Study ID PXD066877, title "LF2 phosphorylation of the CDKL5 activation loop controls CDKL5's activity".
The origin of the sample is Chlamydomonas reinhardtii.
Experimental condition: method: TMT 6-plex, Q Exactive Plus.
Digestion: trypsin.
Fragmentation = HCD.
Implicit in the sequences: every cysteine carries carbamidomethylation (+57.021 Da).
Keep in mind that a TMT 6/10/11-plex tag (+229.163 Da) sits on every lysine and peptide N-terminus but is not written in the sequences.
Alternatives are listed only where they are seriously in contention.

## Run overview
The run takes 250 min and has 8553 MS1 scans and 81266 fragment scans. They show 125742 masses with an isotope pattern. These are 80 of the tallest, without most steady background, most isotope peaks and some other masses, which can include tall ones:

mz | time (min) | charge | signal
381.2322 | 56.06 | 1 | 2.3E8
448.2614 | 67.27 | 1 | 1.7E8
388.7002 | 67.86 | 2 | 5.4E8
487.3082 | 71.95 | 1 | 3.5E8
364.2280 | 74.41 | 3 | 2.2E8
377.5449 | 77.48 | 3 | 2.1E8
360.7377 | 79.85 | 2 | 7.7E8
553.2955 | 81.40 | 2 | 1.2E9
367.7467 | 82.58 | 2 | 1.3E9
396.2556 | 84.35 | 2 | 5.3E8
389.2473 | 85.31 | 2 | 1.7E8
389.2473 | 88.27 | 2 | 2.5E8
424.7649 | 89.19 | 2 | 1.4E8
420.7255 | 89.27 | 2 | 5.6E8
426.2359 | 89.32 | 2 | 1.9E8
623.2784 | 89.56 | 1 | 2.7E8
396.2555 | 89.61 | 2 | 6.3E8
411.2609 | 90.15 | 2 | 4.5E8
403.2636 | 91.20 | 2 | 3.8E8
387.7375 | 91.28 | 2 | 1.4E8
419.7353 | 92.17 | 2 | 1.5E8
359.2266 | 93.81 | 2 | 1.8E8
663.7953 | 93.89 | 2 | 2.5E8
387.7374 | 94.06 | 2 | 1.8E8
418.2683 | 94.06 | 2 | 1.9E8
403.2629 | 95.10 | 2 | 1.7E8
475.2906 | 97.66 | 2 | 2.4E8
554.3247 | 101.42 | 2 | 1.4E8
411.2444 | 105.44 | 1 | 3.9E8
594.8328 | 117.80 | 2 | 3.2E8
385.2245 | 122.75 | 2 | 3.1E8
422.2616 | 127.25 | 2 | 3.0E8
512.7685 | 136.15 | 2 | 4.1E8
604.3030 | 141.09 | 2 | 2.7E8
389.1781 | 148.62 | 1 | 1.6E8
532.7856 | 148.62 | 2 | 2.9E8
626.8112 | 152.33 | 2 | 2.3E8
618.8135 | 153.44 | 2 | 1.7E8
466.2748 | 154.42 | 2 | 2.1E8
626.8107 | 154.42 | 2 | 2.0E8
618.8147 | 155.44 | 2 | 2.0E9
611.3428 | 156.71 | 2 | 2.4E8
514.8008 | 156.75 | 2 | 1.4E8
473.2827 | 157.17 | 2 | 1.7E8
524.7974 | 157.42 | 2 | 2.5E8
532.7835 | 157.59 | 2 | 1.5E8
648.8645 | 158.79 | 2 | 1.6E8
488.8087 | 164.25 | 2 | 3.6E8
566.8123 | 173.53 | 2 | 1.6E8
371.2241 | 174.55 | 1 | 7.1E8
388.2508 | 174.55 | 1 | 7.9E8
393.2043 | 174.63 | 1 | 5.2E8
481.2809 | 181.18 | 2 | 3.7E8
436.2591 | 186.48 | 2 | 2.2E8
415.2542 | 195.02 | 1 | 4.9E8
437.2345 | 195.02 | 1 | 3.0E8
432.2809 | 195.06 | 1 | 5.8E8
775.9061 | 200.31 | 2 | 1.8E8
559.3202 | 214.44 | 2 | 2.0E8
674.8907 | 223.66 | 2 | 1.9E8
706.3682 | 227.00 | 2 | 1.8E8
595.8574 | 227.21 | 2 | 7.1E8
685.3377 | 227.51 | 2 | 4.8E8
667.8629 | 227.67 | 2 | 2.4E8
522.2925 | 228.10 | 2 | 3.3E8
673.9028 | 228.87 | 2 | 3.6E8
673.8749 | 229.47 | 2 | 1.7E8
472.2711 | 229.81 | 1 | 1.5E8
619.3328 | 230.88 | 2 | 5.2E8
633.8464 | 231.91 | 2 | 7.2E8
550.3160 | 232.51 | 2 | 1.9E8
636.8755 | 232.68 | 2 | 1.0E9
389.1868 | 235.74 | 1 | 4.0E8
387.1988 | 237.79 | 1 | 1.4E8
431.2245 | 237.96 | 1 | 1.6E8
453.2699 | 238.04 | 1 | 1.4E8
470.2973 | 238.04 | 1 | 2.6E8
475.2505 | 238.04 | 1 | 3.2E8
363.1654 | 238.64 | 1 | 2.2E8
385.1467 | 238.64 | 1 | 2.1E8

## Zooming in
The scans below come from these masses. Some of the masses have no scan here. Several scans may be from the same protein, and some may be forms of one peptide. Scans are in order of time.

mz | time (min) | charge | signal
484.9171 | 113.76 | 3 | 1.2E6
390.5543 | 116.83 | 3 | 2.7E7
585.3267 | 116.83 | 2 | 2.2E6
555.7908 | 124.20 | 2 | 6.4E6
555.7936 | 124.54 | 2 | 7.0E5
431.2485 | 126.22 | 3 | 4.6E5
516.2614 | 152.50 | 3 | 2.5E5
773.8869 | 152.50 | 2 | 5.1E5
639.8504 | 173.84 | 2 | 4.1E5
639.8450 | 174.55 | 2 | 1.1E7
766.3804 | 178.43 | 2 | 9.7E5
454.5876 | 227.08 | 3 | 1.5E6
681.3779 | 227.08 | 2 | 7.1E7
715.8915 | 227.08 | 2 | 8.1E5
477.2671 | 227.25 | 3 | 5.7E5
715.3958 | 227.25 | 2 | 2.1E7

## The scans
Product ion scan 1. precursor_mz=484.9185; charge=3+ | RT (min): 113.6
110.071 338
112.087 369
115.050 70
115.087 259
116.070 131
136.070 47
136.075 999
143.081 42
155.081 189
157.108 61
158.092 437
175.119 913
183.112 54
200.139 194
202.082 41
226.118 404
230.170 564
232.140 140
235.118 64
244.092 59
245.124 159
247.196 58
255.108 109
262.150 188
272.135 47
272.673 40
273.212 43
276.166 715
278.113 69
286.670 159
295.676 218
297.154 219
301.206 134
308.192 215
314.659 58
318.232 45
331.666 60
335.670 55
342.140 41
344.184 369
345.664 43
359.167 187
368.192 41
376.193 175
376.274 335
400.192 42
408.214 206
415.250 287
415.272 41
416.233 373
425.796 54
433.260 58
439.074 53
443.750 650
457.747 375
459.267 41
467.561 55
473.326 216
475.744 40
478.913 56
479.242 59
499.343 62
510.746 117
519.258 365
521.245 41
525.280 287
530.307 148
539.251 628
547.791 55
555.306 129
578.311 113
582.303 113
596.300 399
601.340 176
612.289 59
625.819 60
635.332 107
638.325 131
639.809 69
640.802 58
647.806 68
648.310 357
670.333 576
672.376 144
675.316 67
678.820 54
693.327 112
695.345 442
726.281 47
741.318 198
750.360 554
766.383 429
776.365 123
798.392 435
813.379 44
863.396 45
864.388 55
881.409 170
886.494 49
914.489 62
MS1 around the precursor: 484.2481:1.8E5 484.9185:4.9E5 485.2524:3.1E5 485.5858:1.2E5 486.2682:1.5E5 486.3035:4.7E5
Call: ADRDAGVYNSR 99%
Source protein: Uncharacterized protein (CHLRE_09g392282v5, A0A2K3DE97)
Identified fragments: 136.075 Imm-Y, 175.119 y1, 539.251 y4, 670.333 b4-NH3, 230.170 tag ion, 695.345 y6, 158.092 y1-NH3, 798.392 b6-NH3, 766.383 y7, 596.300 b9^2, 457.747 b7^2, 416.233 b2, 344.184 b4^2, 112.087 Imm-R-NH3, 519.258 y9^2, 408.214 b6^2, 262.150 y2, 359.167 y3-NH3, 376.193 y3, 881.409 y8, 245.124 y2-NH3, 286.670 b3^2, 301.206 b1, 638.325 y5, 555.306 b3-NH3, 510.746 y9-NH3^2, 278.113 int. YN, 914.489 b7, 157.108 y1-H2O, 479.242 parent-NH3^3, 244.092 int. DAG, 478.913 parent-H2O^3, 335.670 b4-NH3^2, 864.388 y8-NH3, 886.494 a7, 272.135 int. DR, 863.396 y8-H2O, 273.212 a1, 400.192 int. RDAG, 202.082 int. NS, 521.245 y4-H2O

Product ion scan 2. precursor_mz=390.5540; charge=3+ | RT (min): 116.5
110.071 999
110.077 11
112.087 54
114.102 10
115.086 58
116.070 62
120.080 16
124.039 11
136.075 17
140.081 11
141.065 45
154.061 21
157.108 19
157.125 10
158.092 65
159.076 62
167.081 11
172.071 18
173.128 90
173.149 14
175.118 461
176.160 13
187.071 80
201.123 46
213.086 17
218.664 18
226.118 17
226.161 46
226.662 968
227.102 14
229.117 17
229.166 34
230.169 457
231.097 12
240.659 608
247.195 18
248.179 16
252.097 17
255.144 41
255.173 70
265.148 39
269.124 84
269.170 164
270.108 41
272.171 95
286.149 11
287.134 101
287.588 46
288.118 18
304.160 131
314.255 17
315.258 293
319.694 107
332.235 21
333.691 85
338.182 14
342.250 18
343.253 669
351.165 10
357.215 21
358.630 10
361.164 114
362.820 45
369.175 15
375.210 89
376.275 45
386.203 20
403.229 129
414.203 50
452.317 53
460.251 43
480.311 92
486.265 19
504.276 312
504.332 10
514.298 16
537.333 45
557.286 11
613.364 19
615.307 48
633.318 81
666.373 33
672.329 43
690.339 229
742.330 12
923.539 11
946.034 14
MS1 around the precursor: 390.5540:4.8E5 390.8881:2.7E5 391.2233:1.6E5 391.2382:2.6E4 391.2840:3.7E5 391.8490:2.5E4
Call: LHGETVER 99%
Source protein: Uncharacterized protein (CHLRE_09g392282v5, A0A2K3DE97)
Identified fragments: 110.071 Imm-H, 343.253 b1, 240.659 b2^2, 175.118 y1, 230.169 tag ion, 504.276 y4, 315.258 a1, 690.339 y6, 269.170 b3^2, 304.160 y2, 403.229 y3, 287.134 y2-NH3, 480.311 b2, 173.128 int. TV-CO, 375.210 b5-H2O^2, 333.691 b4^2, 633.318 y5, 187.071 int. GE, 158.092 y1-NH3, 159.076 int. GE-CO, 112.087 Imm-R-NH3, 452.317 a2, 414.203 y7^2, 615.307 y5-H2O, 201.123 int. TV, 537.333 b3, 672.329 y6-H2O, 270.108 int. GET-H2O, 666.373 b4, 386.203 y3-NH3, 157.108 y1-H2O, 486.265 y4-H2O, 288.118 int. GET, 213.086 int. ET-H2O, 229.117 int. VE, 231.097 int. ET, 286.149 y2-H2O

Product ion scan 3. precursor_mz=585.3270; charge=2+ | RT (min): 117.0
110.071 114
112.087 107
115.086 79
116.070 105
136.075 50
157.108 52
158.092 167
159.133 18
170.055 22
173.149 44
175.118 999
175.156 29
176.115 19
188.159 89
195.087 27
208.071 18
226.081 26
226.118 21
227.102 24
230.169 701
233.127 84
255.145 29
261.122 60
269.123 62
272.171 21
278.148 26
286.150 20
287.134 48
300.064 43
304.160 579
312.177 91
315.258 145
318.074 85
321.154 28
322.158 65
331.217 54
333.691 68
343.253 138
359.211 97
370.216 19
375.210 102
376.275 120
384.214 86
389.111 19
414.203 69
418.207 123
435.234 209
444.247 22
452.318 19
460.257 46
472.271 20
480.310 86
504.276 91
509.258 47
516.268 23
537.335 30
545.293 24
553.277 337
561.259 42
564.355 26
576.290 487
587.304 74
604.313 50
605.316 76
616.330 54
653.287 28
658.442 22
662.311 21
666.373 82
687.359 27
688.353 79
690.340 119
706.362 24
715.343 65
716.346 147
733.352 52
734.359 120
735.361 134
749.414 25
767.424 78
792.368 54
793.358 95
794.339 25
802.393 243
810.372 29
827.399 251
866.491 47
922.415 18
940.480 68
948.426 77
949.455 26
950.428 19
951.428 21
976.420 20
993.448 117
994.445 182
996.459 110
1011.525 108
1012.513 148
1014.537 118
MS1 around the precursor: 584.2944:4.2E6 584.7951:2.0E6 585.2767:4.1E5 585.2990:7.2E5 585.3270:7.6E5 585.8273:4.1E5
The same neutral mass as scan 2, at another charge. Shared peaks include scan 2's b3, b4, b4^2, y1, y2, y4, y6 and y7^2.
Call: LHGETVER 99%
Source protein: Uncharacterized protein (CHLRE_09g392282v5, A0A2K3DE97)
Identified fragments: 175.118 y1, 230.169 tag ion, 304.160 y2, 827.399 y7, 158.092 y1-NH3, 315.258 a1, 343.253 b1, 690.340 y6, 110.071 Imm-H, 112.087 Imm-R-NH3, 375.210 b5-H2O^2, 504.276 y4, 384.214 b5^2, 480.310 b2, 666.373 b4, 767.424 b5, 414.203 y7^2, 333.691 b4^2, 157.108 y1-H2O, 287.134 y2-NH3, 866.491 b6, 537.335 b3, 810.372 y7-NH3, 749.414 b5-H2O, 286.150 y2-H2O, 452.318 a2

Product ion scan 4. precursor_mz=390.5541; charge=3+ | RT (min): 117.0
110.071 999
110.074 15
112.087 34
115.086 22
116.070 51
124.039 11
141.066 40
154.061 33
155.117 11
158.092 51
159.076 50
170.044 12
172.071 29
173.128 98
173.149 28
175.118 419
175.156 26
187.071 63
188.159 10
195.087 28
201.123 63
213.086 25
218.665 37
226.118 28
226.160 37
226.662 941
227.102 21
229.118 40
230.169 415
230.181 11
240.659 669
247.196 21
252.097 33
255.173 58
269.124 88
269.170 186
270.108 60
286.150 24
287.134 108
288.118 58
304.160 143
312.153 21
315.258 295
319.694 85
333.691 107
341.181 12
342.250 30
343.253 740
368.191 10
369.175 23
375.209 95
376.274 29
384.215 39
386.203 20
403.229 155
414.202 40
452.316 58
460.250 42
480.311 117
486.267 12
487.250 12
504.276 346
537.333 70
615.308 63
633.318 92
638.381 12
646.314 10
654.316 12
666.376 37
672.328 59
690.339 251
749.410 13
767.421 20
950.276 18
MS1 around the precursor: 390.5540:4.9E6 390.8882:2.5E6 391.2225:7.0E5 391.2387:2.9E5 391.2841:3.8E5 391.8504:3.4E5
Same precursor as scan 2. The peaks in common include scan 2's b4^2, y1, y2, y3, y4, y5, y6 and y7^2.
Call: LHGETVER 99%
Source protein: Uncharacterized protein (CHLRE_09g392282v5, A0A2K3DE97)
Identified fragments: 110.071 Imm-H, 343.253 b1, 240.659 b2^2, 175.118 y1, 230.169 tag ion, 504.276 y4, 315.258 a1, 690.339 y6, 269.170 b3^2, 403.229 y3, 304.160 y2, 480.311 b2, 287.134 y2-NH3, 333.691 b4^2, 173.128 int. TV-CO, 375.209 b5-H2O^2, 633.318 y5, 537.333 b3, 615.308 y5-H2O, 201.123 int. TV, 187.071 int. GE, 270.108 int. GET-H2O, 672.328 y6-H2O, 288.118 int. GET, 452.316 a2, 158.092 y1-NH3, 159.076 int. GE-CO, 229.118 int. VE, 414.202 y7^2, 384.215 b5^2, 666.376 b4, 112.087 Imm-R-NH3, 195.087 int. HG, 286.150 y2-H2O, 767.421 b5, 386.203 y3-NH3, 749.410 b5-H2O, 487.250 y4-NH3, 638.381 a4, 486.267 y4-H2O

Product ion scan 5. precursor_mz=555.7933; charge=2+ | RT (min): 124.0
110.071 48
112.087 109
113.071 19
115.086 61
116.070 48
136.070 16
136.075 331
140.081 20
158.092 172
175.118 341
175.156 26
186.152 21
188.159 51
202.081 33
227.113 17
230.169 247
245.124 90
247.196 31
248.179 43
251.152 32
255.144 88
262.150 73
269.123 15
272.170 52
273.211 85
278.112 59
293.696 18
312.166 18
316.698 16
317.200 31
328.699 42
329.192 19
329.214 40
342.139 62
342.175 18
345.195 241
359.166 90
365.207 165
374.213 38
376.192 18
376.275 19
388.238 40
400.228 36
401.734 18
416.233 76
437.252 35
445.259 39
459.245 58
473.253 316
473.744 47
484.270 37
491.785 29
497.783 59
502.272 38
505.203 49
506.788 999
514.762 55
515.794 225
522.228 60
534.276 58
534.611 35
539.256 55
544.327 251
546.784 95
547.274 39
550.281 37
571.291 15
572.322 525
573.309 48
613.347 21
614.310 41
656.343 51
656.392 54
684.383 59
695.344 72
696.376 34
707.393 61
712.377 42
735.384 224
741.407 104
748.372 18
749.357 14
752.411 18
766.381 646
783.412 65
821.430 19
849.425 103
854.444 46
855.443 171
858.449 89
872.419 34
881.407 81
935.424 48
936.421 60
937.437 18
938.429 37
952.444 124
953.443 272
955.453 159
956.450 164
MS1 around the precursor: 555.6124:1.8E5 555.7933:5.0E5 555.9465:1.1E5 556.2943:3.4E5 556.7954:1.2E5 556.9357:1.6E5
Relative to scan 1, the neutral mass is about 342.16 Da lighter. Recurring here: that scan's y1, y2, y3, y4, y6 and y7. Moved by the same mass: scan 1's b7 to 572.322 (b4 here).
Call: DAGVYNSR 99%
Source protein: Uncharacterized protein (CHLRE_09g392282v5, A0A2K3DE97)
Identified fragments: 766.381 y7, 572.322 b4, 175.118 y1, 136.075 Imm-Y, 473.253 b3, 544.327 a4, 230.169 tag ion, 345.195 b1, 735.384 b5, 158.092 y1-NH3, 112.087 Imm-R-NH3, 849.425 b6, 546.784 parent-H2O^2, 359.166 y3-NH3, 245.124 y2-NH3, 416.233 b2, 262.150 y2, 695.344 y6, 707.393 a5, 522.228 y4-NH3, 539.256 y4, 388.238 a2, 547.274 parent-NH3^2, 445.259 a3, 317.200 a1, 821.430 a6, 376.192 y3, 748.372 y7-H2O, 749.357 y7-NH3

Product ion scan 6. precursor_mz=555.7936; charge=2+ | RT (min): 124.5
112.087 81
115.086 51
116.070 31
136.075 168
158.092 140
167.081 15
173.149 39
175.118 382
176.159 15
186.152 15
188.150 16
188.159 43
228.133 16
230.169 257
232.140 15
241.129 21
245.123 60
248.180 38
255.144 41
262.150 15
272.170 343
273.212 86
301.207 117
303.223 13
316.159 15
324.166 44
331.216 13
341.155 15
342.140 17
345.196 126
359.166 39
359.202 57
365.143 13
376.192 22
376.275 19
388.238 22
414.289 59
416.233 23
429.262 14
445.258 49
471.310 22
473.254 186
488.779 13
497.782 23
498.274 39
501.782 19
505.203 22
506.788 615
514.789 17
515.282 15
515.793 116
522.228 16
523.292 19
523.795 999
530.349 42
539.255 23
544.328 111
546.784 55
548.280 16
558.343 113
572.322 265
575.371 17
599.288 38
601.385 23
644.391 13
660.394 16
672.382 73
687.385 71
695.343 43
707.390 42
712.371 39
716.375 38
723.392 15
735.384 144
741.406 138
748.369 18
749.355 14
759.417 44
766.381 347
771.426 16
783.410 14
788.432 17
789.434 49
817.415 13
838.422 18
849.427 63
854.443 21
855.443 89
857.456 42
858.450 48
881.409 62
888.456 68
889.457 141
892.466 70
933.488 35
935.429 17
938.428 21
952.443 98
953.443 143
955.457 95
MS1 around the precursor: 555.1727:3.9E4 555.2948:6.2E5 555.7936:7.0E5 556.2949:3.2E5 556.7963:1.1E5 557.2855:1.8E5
The same precursor as scan 5. The peaks in common include scan 5's b5, b6, y1, y2, y3, y4, y6 and y7.
Call: DAGVYNSR 90%
Source protein: Uncharacterized protein (CHLRE_09g392282v5, A0A2K3DE97)
Identified fragments: 175.118 y1, 766.381 y7, 572.322 b4, 230.169 tag ion, 473.254 b3, 136.075 Imm-Y, 735.384 b5, 158.092 y1-NH3, 345.196 b1, 544.328 a4, 112.087 Imm-R-NH3, 849.427 b6, 245.123 y2-NH3, 546.784 parent-H2O^2, 445.258 a3, 695.343 y6, 707.390 a5, 359.166 y3-NH3, 416.233 b2, 539.255 y4, 376.192 y3, 388.238 a2, 748.369 y7-H2O, 522.228 y4-NH3, 228.133 int. AGV, 262.150 y2, 749.355 y7-NH3, 365.143 int. YNS

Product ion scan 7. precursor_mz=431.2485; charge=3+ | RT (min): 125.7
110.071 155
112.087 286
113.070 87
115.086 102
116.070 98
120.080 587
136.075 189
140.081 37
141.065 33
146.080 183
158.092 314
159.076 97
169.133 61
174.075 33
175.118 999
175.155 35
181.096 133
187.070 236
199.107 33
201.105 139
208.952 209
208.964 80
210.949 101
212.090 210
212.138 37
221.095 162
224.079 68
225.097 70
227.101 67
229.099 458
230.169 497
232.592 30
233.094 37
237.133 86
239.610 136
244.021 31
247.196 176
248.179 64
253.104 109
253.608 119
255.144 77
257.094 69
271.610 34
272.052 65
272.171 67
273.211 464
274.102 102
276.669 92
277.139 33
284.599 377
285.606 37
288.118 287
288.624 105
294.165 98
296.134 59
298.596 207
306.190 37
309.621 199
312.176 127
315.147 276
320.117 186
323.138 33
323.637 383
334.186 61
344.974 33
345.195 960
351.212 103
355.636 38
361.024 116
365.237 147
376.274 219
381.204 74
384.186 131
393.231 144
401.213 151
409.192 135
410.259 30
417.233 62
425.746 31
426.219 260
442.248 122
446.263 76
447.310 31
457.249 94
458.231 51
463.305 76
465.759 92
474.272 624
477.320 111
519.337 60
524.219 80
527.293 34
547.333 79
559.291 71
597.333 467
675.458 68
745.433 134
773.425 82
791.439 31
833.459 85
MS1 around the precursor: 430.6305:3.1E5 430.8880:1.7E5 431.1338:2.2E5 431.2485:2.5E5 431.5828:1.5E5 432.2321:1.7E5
Call: DPPRPVPER 90%
Source protein: Uncharacterized protein (CHLRE_09g392282v5, A0A2K3DE97)
Identified fragments: 175.118 y1, 345.195 b1, 474.272 y8^2, 230.169 tag ion, 597.333 y5, 158.092 y1-NH3, 112.087 Imm-R-NH3, 401.213 y3, 384.186 y3-NH3, 442.248 b2, 351.212 int. PPR, 465.759 y8-NH3^2, 833.459 y7-NH3, 547.333 int. PPRPV, 446.263 b6^2, 417.233 y7-NH3^2, 425.746 y7^2

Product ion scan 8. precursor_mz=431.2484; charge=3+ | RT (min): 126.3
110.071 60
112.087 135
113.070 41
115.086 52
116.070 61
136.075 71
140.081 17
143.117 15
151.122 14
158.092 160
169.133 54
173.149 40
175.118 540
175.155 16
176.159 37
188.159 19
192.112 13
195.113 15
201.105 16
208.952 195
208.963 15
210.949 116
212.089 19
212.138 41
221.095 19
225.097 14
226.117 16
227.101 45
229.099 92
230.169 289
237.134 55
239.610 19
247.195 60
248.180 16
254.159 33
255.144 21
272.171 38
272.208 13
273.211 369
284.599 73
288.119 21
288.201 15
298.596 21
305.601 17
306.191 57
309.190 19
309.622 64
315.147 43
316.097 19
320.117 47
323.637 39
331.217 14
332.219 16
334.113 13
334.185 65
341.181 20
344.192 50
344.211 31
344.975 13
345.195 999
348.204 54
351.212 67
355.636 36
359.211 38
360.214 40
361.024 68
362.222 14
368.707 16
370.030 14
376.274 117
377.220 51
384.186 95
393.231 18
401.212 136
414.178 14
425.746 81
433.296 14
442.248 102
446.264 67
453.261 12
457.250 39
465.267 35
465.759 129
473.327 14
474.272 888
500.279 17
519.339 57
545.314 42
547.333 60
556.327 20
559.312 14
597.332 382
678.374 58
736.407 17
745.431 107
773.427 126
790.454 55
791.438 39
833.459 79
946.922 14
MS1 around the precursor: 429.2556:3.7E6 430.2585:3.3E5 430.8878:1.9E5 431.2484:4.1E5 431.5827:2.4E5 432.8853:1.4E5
The same precursor as scan 7. The peaks in common include scan 7's b1, b2, b6^2, y1, y3, y5, y7^2 and y8^2.
Call: DPPRPVPER 99%
Source protein: Uncharacterized protein (CHLRE_09g392282v5, A0A2K3DE97)
Identified fragments: 345.195 b1, 474.272 y8^2, 175.118 y1, 597.332 y5, 230.169 tag ion, 158.092 y1-NH3, 401.212 y3, 112.087 Imm-R-NH3, 465.759 y8-NH3^2, 442.248 b2, 384.186 y3-NH3, 425.746 y7^2, 833.459 y7-NH3, 446.264 b6^2, 351.212 int. PPR, 547.333 int. PPRPV, 678.374 b4-NH3, 348.204 b4^2, 377.220 y6^2, 227.101 int. PE, 465.267 y8-H2O^2, 254.159 int. PR, 736.407 y6-NH3, 500.279 y4, 368.707 y6-NH3^2, 195.113 int. PP, 559.312 b8^2

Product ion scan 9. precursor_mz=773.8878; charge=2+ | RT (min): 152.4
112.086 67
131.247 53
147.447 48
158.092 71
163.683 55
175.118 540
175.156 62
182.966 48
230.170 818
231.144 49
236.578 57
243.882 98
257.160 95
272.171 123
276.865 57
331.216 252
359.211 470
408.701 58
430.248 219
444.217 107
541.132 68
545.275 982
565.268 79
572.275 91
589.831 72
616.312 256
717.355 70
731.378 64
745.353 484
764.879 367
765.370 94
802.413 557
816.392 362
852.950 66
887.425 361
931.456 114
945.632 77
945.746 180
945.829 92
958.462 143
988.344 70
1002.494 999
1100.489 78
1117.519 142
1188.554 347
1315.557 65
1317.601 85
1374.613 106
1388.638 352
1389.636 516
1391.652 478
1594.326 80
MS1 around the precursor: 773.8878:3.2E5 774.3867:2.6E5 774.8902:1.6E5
Call: EADAEAAANGGSVR 99%
Source protein: Uncharacterized protein (CHLRE_09g392282v5, A0A2K3DE97)
Identified fragments: 1002.494 y11, 545.275 b3, 230.170 tag ion, 802.413 y9, 175.118 y1, 745.353 b5, 359.211 b1, 764.879 parent-H2O^2, 816.392 b6, 887.425 b7, 1188.554 y13, 616.312 b4, 331.216 a1, 430.248 b2, 958.462 b8, 1117.519 y12, 931.456 y10, 257.160 y2-NH3, 765.370 parent-NH3^2, 572.275 y6-NH3, 1100.489 y12-NH3, 158.092 y1-NH3, 717.355 a5, 112.086 Imm-R-NH3, 731.378 y8

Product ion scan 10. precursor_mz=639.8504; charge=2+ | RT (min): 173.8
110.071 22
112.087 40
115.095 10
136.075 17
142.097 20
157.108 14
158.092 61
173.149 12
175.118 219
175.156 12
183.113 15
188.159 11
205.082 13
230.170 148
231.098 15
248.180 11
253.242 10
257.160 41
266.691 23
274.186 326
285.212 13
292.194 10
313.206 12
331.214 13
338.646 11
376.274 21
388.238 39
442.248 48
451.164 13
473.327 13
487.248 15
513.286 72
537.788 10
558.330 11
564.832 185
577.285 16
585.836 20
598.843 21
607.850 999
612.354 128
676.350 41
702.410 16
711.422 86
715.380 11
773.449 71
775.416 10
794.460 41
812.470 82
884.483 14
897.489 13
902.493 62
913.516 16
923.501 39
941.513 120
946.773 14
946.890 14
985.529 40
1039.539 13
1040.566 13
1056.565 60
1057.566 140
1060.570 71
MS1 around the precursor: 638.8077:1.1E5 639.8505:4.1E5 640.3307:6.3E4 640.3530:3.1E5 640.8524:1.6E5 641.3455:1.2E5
Call: M(ox)EAVVTEVR 95%
Source protein: Uncharacterized protein (CHLRE_09g392282v5, A0A2K3DE97)
Identified fragments: 607.850 parent-CH4SO^2, 274.186 y2, 175.118 y1, 230.170 tag ion, 612.354 b4-CH4SO, 941.513 b7-CH4SO, 711.422 b5-CH4SO, 812.470 b6-CH4SO, 513.286 b3-CH4SO, 773.449 y7, 902.493 y8, 158.092 y1-NH3, 442.248 b2-CH4SO, 676.350 b4, 257.160 y2-NH3, 112.087 Imm-R-NH3, 702.410 y6, 577.285 b3, 487.248 y4-NH3, 884.483 y8-H2O, 157.108 y1-H2O, 775.416 b5

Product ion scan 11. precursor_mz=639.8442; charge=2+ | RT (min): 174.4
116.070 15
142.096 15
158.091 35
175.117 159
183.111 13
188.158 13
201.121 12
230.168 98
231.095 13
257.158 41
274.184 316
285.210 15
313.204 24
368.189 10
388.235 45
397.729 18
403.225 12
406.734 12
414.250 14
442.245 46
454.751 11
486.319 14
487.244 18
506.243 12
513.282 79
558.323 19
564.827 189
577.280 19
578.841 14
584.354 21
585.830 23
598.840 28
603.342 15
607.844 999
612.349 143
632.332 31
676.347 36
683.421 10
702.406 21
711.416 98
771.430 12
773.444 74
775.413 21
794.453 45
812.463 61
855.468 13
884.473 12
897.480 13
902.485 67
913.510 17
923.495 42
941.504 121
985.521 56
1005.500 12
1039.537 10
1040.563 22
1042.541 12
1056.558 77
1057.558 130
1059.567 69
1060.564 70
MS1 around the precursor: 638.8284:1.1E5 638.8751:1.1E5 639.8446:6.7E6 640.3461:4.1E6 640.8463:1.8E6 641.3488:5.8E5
The same precursor as scan 10. Shared peaks include scan 10's b3, b4, b5, y1, y2, y6, y7 and y8.
Call: M(ox)EAVVTEVR 90%
Source protein: Uncharacterized protein (CHLRE_09g392282v5, A0A2K3DE97)
Identified fragments: 607.844 parent-CH4SO^2, 274.184 y2, 175.117 y1, 612.349 b4-CH4SO, 941.504 b7-CH4SO, 711.416 b5-CH4SO, 230.168 tag ion, 513.282 b3-CH4SO, 773.444 y7, 902.485 y8, 812.463 b6-CH4SO, 442.245 b2-CH4SO, 257.158 y2-NH3, 676.347 b4, 158.091 y1-NH3, 702.406 y6, 775.413 b5, 577.280 b3, 487.244 y4-NH3, 603.342 y5, 403.225 y3, 884.473 y8-H2O, 1005.500 b7, 506.243 b2

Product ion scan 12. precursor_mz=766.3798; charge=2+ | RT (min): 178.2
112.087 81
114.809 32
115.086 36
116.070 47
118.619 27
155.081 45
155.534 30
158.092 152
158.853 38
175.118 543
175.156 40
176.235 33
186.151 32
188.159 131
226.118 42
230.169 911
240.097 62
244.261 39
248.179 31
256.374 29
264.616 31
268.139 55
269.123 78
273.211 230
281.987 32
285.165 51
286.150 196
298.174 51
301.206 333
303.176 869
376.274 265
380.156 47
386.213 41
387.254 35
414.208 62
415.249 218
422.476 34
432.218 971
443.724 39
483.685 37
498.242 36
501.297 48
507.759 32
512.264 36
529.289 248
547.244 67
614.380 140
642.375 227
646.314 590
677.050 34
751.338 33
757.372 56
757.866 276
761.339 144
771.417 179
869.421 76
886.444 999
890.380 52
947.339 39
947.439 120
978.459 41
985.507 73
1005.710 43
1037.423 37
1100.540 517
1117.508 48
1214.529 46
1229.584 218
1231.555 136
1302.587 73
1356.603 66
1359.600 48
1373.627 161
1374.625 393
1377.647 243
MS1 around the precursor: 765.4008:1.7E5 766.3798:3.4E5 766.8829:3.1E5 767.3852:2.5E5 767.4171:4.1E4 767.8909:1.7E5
Call: ANNLEDVDEQR 99%
Source protein: Uncharacterized protein (CHLRE_09g392282v5, A0A2K3DE97)
Identified fragments: 886.444 b6, 432.218 y3, 230.169 tag ion, 303.176 y2, 646.314 y5, 175.118 y1, 1100.540 b8, 301.206 b1, 757.866 parent-NH3^2, 529.289 b3, 273.211 a1, 642.375 b4, 415.249 b2, 1229.584 b9, 286.150 y2-NH3, 771.417 b5, 158.092 y1-NH3, 761.339 y6, 614.380 a4, 1231.555 y10, 112.087 Imm-R-NH3, 869.421 b6-NH3, 985.507 b7, 547.244 y4, 414.208 y3-H2O, 757.372 parent-H2O^2, 890.380 y7, 285.165 y2-H2O, 501.297 a3, 1117.508 y9, 1214.529 y10-NH3, 512.264 b3-NH3, 387.254 a2

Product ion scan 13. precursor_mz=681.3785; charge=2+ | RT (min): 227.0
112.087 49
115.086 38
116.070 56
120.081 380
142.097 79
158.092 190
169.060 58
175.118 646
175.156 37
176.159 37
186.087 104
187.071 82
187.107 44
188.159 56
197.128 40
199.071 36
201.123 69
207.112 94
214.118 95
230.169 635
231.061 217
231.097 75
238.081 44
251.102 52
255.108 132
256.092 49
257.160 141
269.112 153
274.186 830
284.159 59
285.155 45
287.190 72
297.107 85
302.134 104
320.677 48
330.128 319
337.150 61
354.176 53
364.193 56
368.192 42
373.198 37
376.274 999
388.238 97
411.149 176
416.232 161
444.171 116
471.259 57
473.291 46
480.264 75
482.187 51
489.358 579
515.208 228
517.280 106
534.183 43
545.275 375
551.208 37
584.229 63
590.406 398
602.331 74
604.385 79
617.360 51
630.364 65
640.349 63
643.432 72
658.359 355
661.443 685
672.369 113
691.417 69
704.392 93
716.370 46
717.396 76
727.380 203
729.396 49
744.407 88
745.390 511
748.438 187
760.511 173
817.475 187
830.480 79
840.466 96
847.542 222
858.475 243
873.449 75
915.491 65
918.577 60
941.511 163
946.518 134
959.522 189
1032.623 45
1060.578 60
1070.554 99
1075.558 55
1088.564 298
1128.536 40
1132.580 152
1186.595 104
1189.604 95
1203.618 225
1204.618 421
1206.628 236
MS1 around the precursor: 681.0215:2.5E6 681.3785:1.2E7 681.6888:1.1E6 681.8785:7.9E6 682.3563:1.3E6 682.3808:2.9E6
Call: GEELSLTEVR 99%
Source protein: Uncharacterized protein (CHLRE_09g392282v5, A0A2K3DE97)
Identified fragments: 274.186 y2, 175.118 y1, 230.169 tag ion, 745.390 b5, 545.275 b3, 658.359 b4, 1088.564 b8, 858.475 b6, 727.380 b5-H2O, 158.092 y1-NH3, 959.522 b7, 817.475 y7, 941.511 b7-H2O, 416.232 b2, 257.160 y2-NH3, 946.518 y8, 672.369 parent-H2O^2, 517.280 a3, 1070.554 b8-H2O, 388.238 a2, 840.466 b6-H2O, 704.392 y6, 830.480 a6, 717.396 a5, 287.190 b1, 630.364 a4, 640.349 b4-H2O, 1075.558 y9, 617.360 y5, 112.087 Imm-R-NH3

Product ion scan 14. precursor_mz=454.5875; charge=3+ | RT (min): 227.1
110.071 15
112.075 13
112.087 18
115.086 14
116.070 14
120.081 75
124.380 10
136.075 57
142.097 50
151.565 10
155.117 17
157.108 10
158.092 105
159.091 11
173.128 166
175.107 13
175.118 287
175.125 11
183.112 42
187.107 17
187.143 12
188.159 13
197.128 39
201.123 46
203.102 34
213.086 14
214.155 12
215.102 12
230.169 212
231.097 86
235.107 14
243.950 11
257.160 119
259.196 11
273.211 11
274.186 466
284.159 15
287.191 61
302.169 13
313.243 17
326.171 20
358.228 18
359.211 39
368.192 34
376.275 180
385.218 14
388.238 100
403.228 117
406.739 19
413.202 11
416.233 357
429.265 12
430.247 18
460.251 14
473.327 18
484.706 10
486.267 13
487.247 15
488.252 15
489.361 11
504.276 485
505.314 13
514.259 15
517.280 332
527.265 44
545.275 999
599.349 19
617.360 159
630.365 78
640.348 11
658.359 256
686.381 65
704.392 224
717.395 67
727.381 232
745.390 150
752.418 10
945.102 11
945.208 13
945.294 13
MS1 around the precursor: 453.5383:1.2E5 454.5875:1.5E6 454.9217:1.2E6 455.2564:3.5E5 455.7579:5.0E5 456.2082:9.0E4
Same neutral mass as scan 13, at another charge and at about the same time. Shared peaks include scan 13's b2, b3, b4, b5, y1, y2, y5 and y6.
Call: GEELSLTEVR 99%
Source protein: Uncharacterized protein (CHLRE_09g392282v5, A0A2K3DE97)
Identified fragments: 545.275 b3, 504.276 y4, 274.186 y2, 416.233 b2, 517.280 a3, 175.118 y1, 658.359 b4, 727.381 b5-H2O, 704.392 y6, 230.169 tag ion, 173.128 int. LS-CO, 617.360 y5, 745.390 b5, 257.160 y2-NH3, 403.228 y3, 158.092 y1-NH3, 388.238 a2, 231.097 int. TE, 630.365 a4, 717.395 a5, 686.381 y6-H2O, 287.191 b1, 201.123 int. LS, 527.265 b3-H2O, 183.112 int. LS-H2O, 203.102 int. TE-CO, 599.349 y5-H2O, 112.087 Imm-R-NH3, 487.247 y4-NH3, 284.159 int. SLT-H2O, 213.086 int. TE-H2O, 385.218 y3-H2O, 302.169 int. SLT, 486.267 y4-H2O, 259.196 a1, 640.348 b4-H2O, 157.108 y1-H2O

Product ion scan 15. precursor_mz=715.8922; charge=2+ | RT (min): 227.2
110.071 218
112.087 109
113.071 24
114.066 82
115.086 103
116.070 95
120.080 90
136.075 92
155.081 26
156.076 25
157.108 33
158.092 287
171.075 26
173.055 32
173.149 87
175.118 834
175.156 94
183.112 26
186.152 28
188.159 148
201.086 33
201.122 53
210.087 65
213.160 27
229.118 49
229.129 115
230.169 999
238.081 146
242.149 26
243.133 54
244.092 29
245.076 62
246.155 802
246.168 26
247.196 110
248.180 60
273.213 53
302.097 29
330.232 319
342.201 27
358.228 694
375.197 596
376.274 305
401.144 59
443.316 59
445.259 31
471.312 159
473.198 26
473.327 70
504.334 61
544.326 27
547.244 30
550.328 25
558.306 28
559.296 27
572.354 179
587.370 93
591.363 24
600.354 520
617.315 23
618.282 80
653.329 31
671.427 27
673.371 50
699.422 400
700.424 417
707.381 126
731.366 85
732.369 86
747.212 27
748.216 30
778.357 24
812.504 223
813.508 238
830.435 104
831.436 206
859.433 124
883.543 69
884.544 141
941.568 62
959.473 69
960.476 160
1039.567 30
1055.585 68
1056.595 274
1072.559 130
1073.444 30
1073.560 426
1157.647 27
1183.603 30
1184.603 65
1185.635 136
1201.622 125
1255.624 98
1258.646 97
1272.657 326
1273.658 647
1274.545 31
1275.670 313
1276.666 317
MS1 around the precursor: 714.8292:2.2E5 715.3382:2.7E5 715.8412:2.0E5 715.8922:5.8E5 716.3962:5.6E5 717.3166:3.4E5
Call: QLEVLAGDEAR via the M+1 peak 90%
Source protein: Uncharacterized protein (CHLRE_09g392282v5, A0A2K3DE97)
Identified fragments: 230.169 tag ion, 175.118 y1, 246.155 y2, 358.228 b1, 375.197 y3, 600.354 b3, 1073.560 y10+i, 700.424 b4+i, 699.422 b4, 330.232 a1, 158.092 y1-NH3, 1056.595 b8+i, 813.508 b5+i, 812.504 b5, 831.436 y8+i, 572.354 a3, 960.476 y9+i, 471.312 b2, 884.544 b6+i, 1072.559 y10, 229.129 y2-NH3, 112.087 Imm-R-NH3, 830.435 y8, 732.369 y7+i, 731.366 y7, 618.282 y6, 959.473 y9, 883.543 b6, 1055.585 b8, 245.076 int. DE, 443.316 a2, 243.133 int. LE, 201.122 int. EV-CO, 229.118 int. EV, 157.108 y1-H2O, 201.086 int. EA, 173.055 int. GD, 547.244 y5, 244.092 int. AGD, 302.097 int. GDE, 342.201 int. LEV, 213.160 int. VL, 671.427 a4, 473.198 y4-NH3, 242.149 int. LAG

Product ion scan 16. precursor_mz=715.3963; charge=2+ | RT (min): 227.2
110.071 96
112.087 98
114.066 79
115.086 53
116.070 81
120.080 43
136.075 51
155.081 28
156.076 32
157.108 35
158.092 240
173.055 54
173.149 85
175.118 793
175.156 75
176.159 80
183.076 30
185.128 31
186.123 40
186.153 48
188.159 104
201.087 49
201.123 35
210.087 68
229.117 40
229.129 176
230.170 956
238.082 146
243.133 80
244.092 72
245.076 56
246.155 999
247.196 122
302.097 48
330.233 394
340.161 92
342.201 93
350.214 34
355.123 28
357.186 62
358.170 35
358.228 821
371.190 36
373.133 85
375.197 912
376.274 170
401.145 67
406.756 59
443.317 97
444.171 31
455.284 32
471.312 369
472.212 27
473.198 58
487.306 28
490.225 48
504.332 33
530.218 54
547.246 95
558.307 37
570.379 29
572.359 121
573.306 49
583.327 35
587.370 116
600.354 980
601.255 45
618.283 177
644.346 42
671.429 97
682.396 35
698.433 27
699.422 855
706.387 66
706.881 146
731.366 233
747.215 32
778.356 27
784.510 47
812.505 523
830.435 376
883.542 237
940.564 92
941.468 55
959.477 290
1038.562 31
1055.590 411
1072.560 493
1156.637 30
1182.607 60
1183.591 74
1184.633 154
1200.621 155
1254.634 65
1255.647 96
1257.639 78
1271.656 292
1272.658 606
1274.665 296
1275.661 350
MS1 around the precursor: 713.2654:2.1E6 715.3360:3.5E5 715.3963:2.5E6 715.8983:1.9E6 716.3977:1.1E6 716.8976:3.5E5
Call: QLEVLAGDEAR 99%
Source protein: Uncharacterized protein (CHLRE_09g392282v5, A0A2K3DE97)
Identified fragments: 246.155 y2, 600.354 b3, 230.170 tag ion, 375.197 y3, 699.422 b4, 358.228 b1, 175.118 y1, 812.505 b5, 1072.560 y10, 1055.590 b8, 330.233 a1, 830.435 y8, 471.312 b2, 959.477 y9, 158.092 y1-NH3, 883.542 b6, 731.366 y7, 618.283 y6, 229.129 y2-NH3, 1184.633 b9, 706.881 parent-NH3^2, 572.359 a3, 112.087 Imm-R-NH3, 443.317 a2, 671.429 a4, 547.246 y5, 342.201 int. LEV, 940.564 b7, 373.133 int. AGDE, 243.133 int. LE, 244.092 int. AGD, 706.387 parent-H2O^2, 357.186 y3-H2O, 473.198 y4-NH3, 245.076 int. DE, 941.468 y9-H2O, 173.055 int. GD, 530.218 y5-NH3, 201.087 int. EA, 302.097 int. GDE, 490.225 y4, 784.510 a5, 601.255 y6-NH3, 229.117 int. EV, 682.396 b4-NH3, 201.123 int. EV-CO, 358.170 y3-NH3, 583.327 b3-NH3, 157.108 y1-H2O, 455.284 int. LEVL, 1038.562 b8-NH3, 185.128 int. LA, 1156.637 a9, 183.076 int. EA-H2O, 472.212 y4-H2O

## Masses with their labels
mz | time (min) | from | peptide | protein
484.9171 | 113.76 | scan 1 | ADRDAGVYNSR | Uncharacterized protein (A0A2K3DE97)
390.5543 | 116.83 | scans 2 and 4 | LHGETVER | Uncharacterized protein (A0A2K3DE97)
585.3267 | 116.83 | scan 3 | LHGETVER | Uncharacterized protein (A0A2K3DE97)
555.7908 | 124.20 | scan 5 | DAGVYNSR | Uncharacterized protein (A0A2K3DE97)
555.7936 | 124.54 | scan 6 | DAGVYNSR | Uncharacterized protein (A0A2K3DE97)
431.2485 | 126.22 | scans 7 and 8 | DPPRPVPER | Uncharacterized protein (A0A2K3DE97)
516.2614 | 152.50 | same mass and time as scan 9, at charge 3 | EADAEAAANGGSVR | Uncharacterized protein (A0A2K3DE97)
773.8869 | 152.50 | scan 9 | EADAEAAANGGSVR | Uncharacterized protein (A0A2K3DE97)
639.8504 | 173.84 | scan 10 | M(ox)EAVVTEVR | Uncharacterized protein (A0A2K3DE97)
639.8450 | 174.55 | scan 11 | M(ox)EAVVTEVR | Uncharacterized protein (A0A2K3DE97)
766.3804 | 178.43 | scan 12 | ANNLEDVDEQR | Uncharacterized protein (A0A2K3DE97)
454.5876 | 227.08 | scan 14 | GEELSLTEVR | Uncharacterized protein (A0A2K3DE97)
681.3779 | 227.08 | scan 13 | GEELSLTEVR | Uncharacterized protein (A0A2K3DE97)
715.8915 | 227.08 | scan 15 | QLEVLAGDEAR via the M+1 peak | Uncharacterized protein (A0A2K3DE97)
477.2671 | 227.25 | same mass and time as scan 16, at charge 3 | QLEVLAGDEAR | Uncharacterized protein (A0A2K3DE97)
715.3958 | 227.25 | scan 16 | QLEVLAGDEAR | Uncharacterized protein (A0A2K3DE97)

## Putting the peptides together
- Scans 1, 2, 3, 4, 5, 6, 7, 8, 9, 10, 11, 12, 13, 14, 15 and 16: 9 peptides of Uncharacterized protein (CHLRE_09g392282v5, A0A2K3DE97). These scans cover residues 316-329, 364-372, 673-682, 760-770, 829-839, 874-882, 891-901 and 950-957 of its 4165 residues.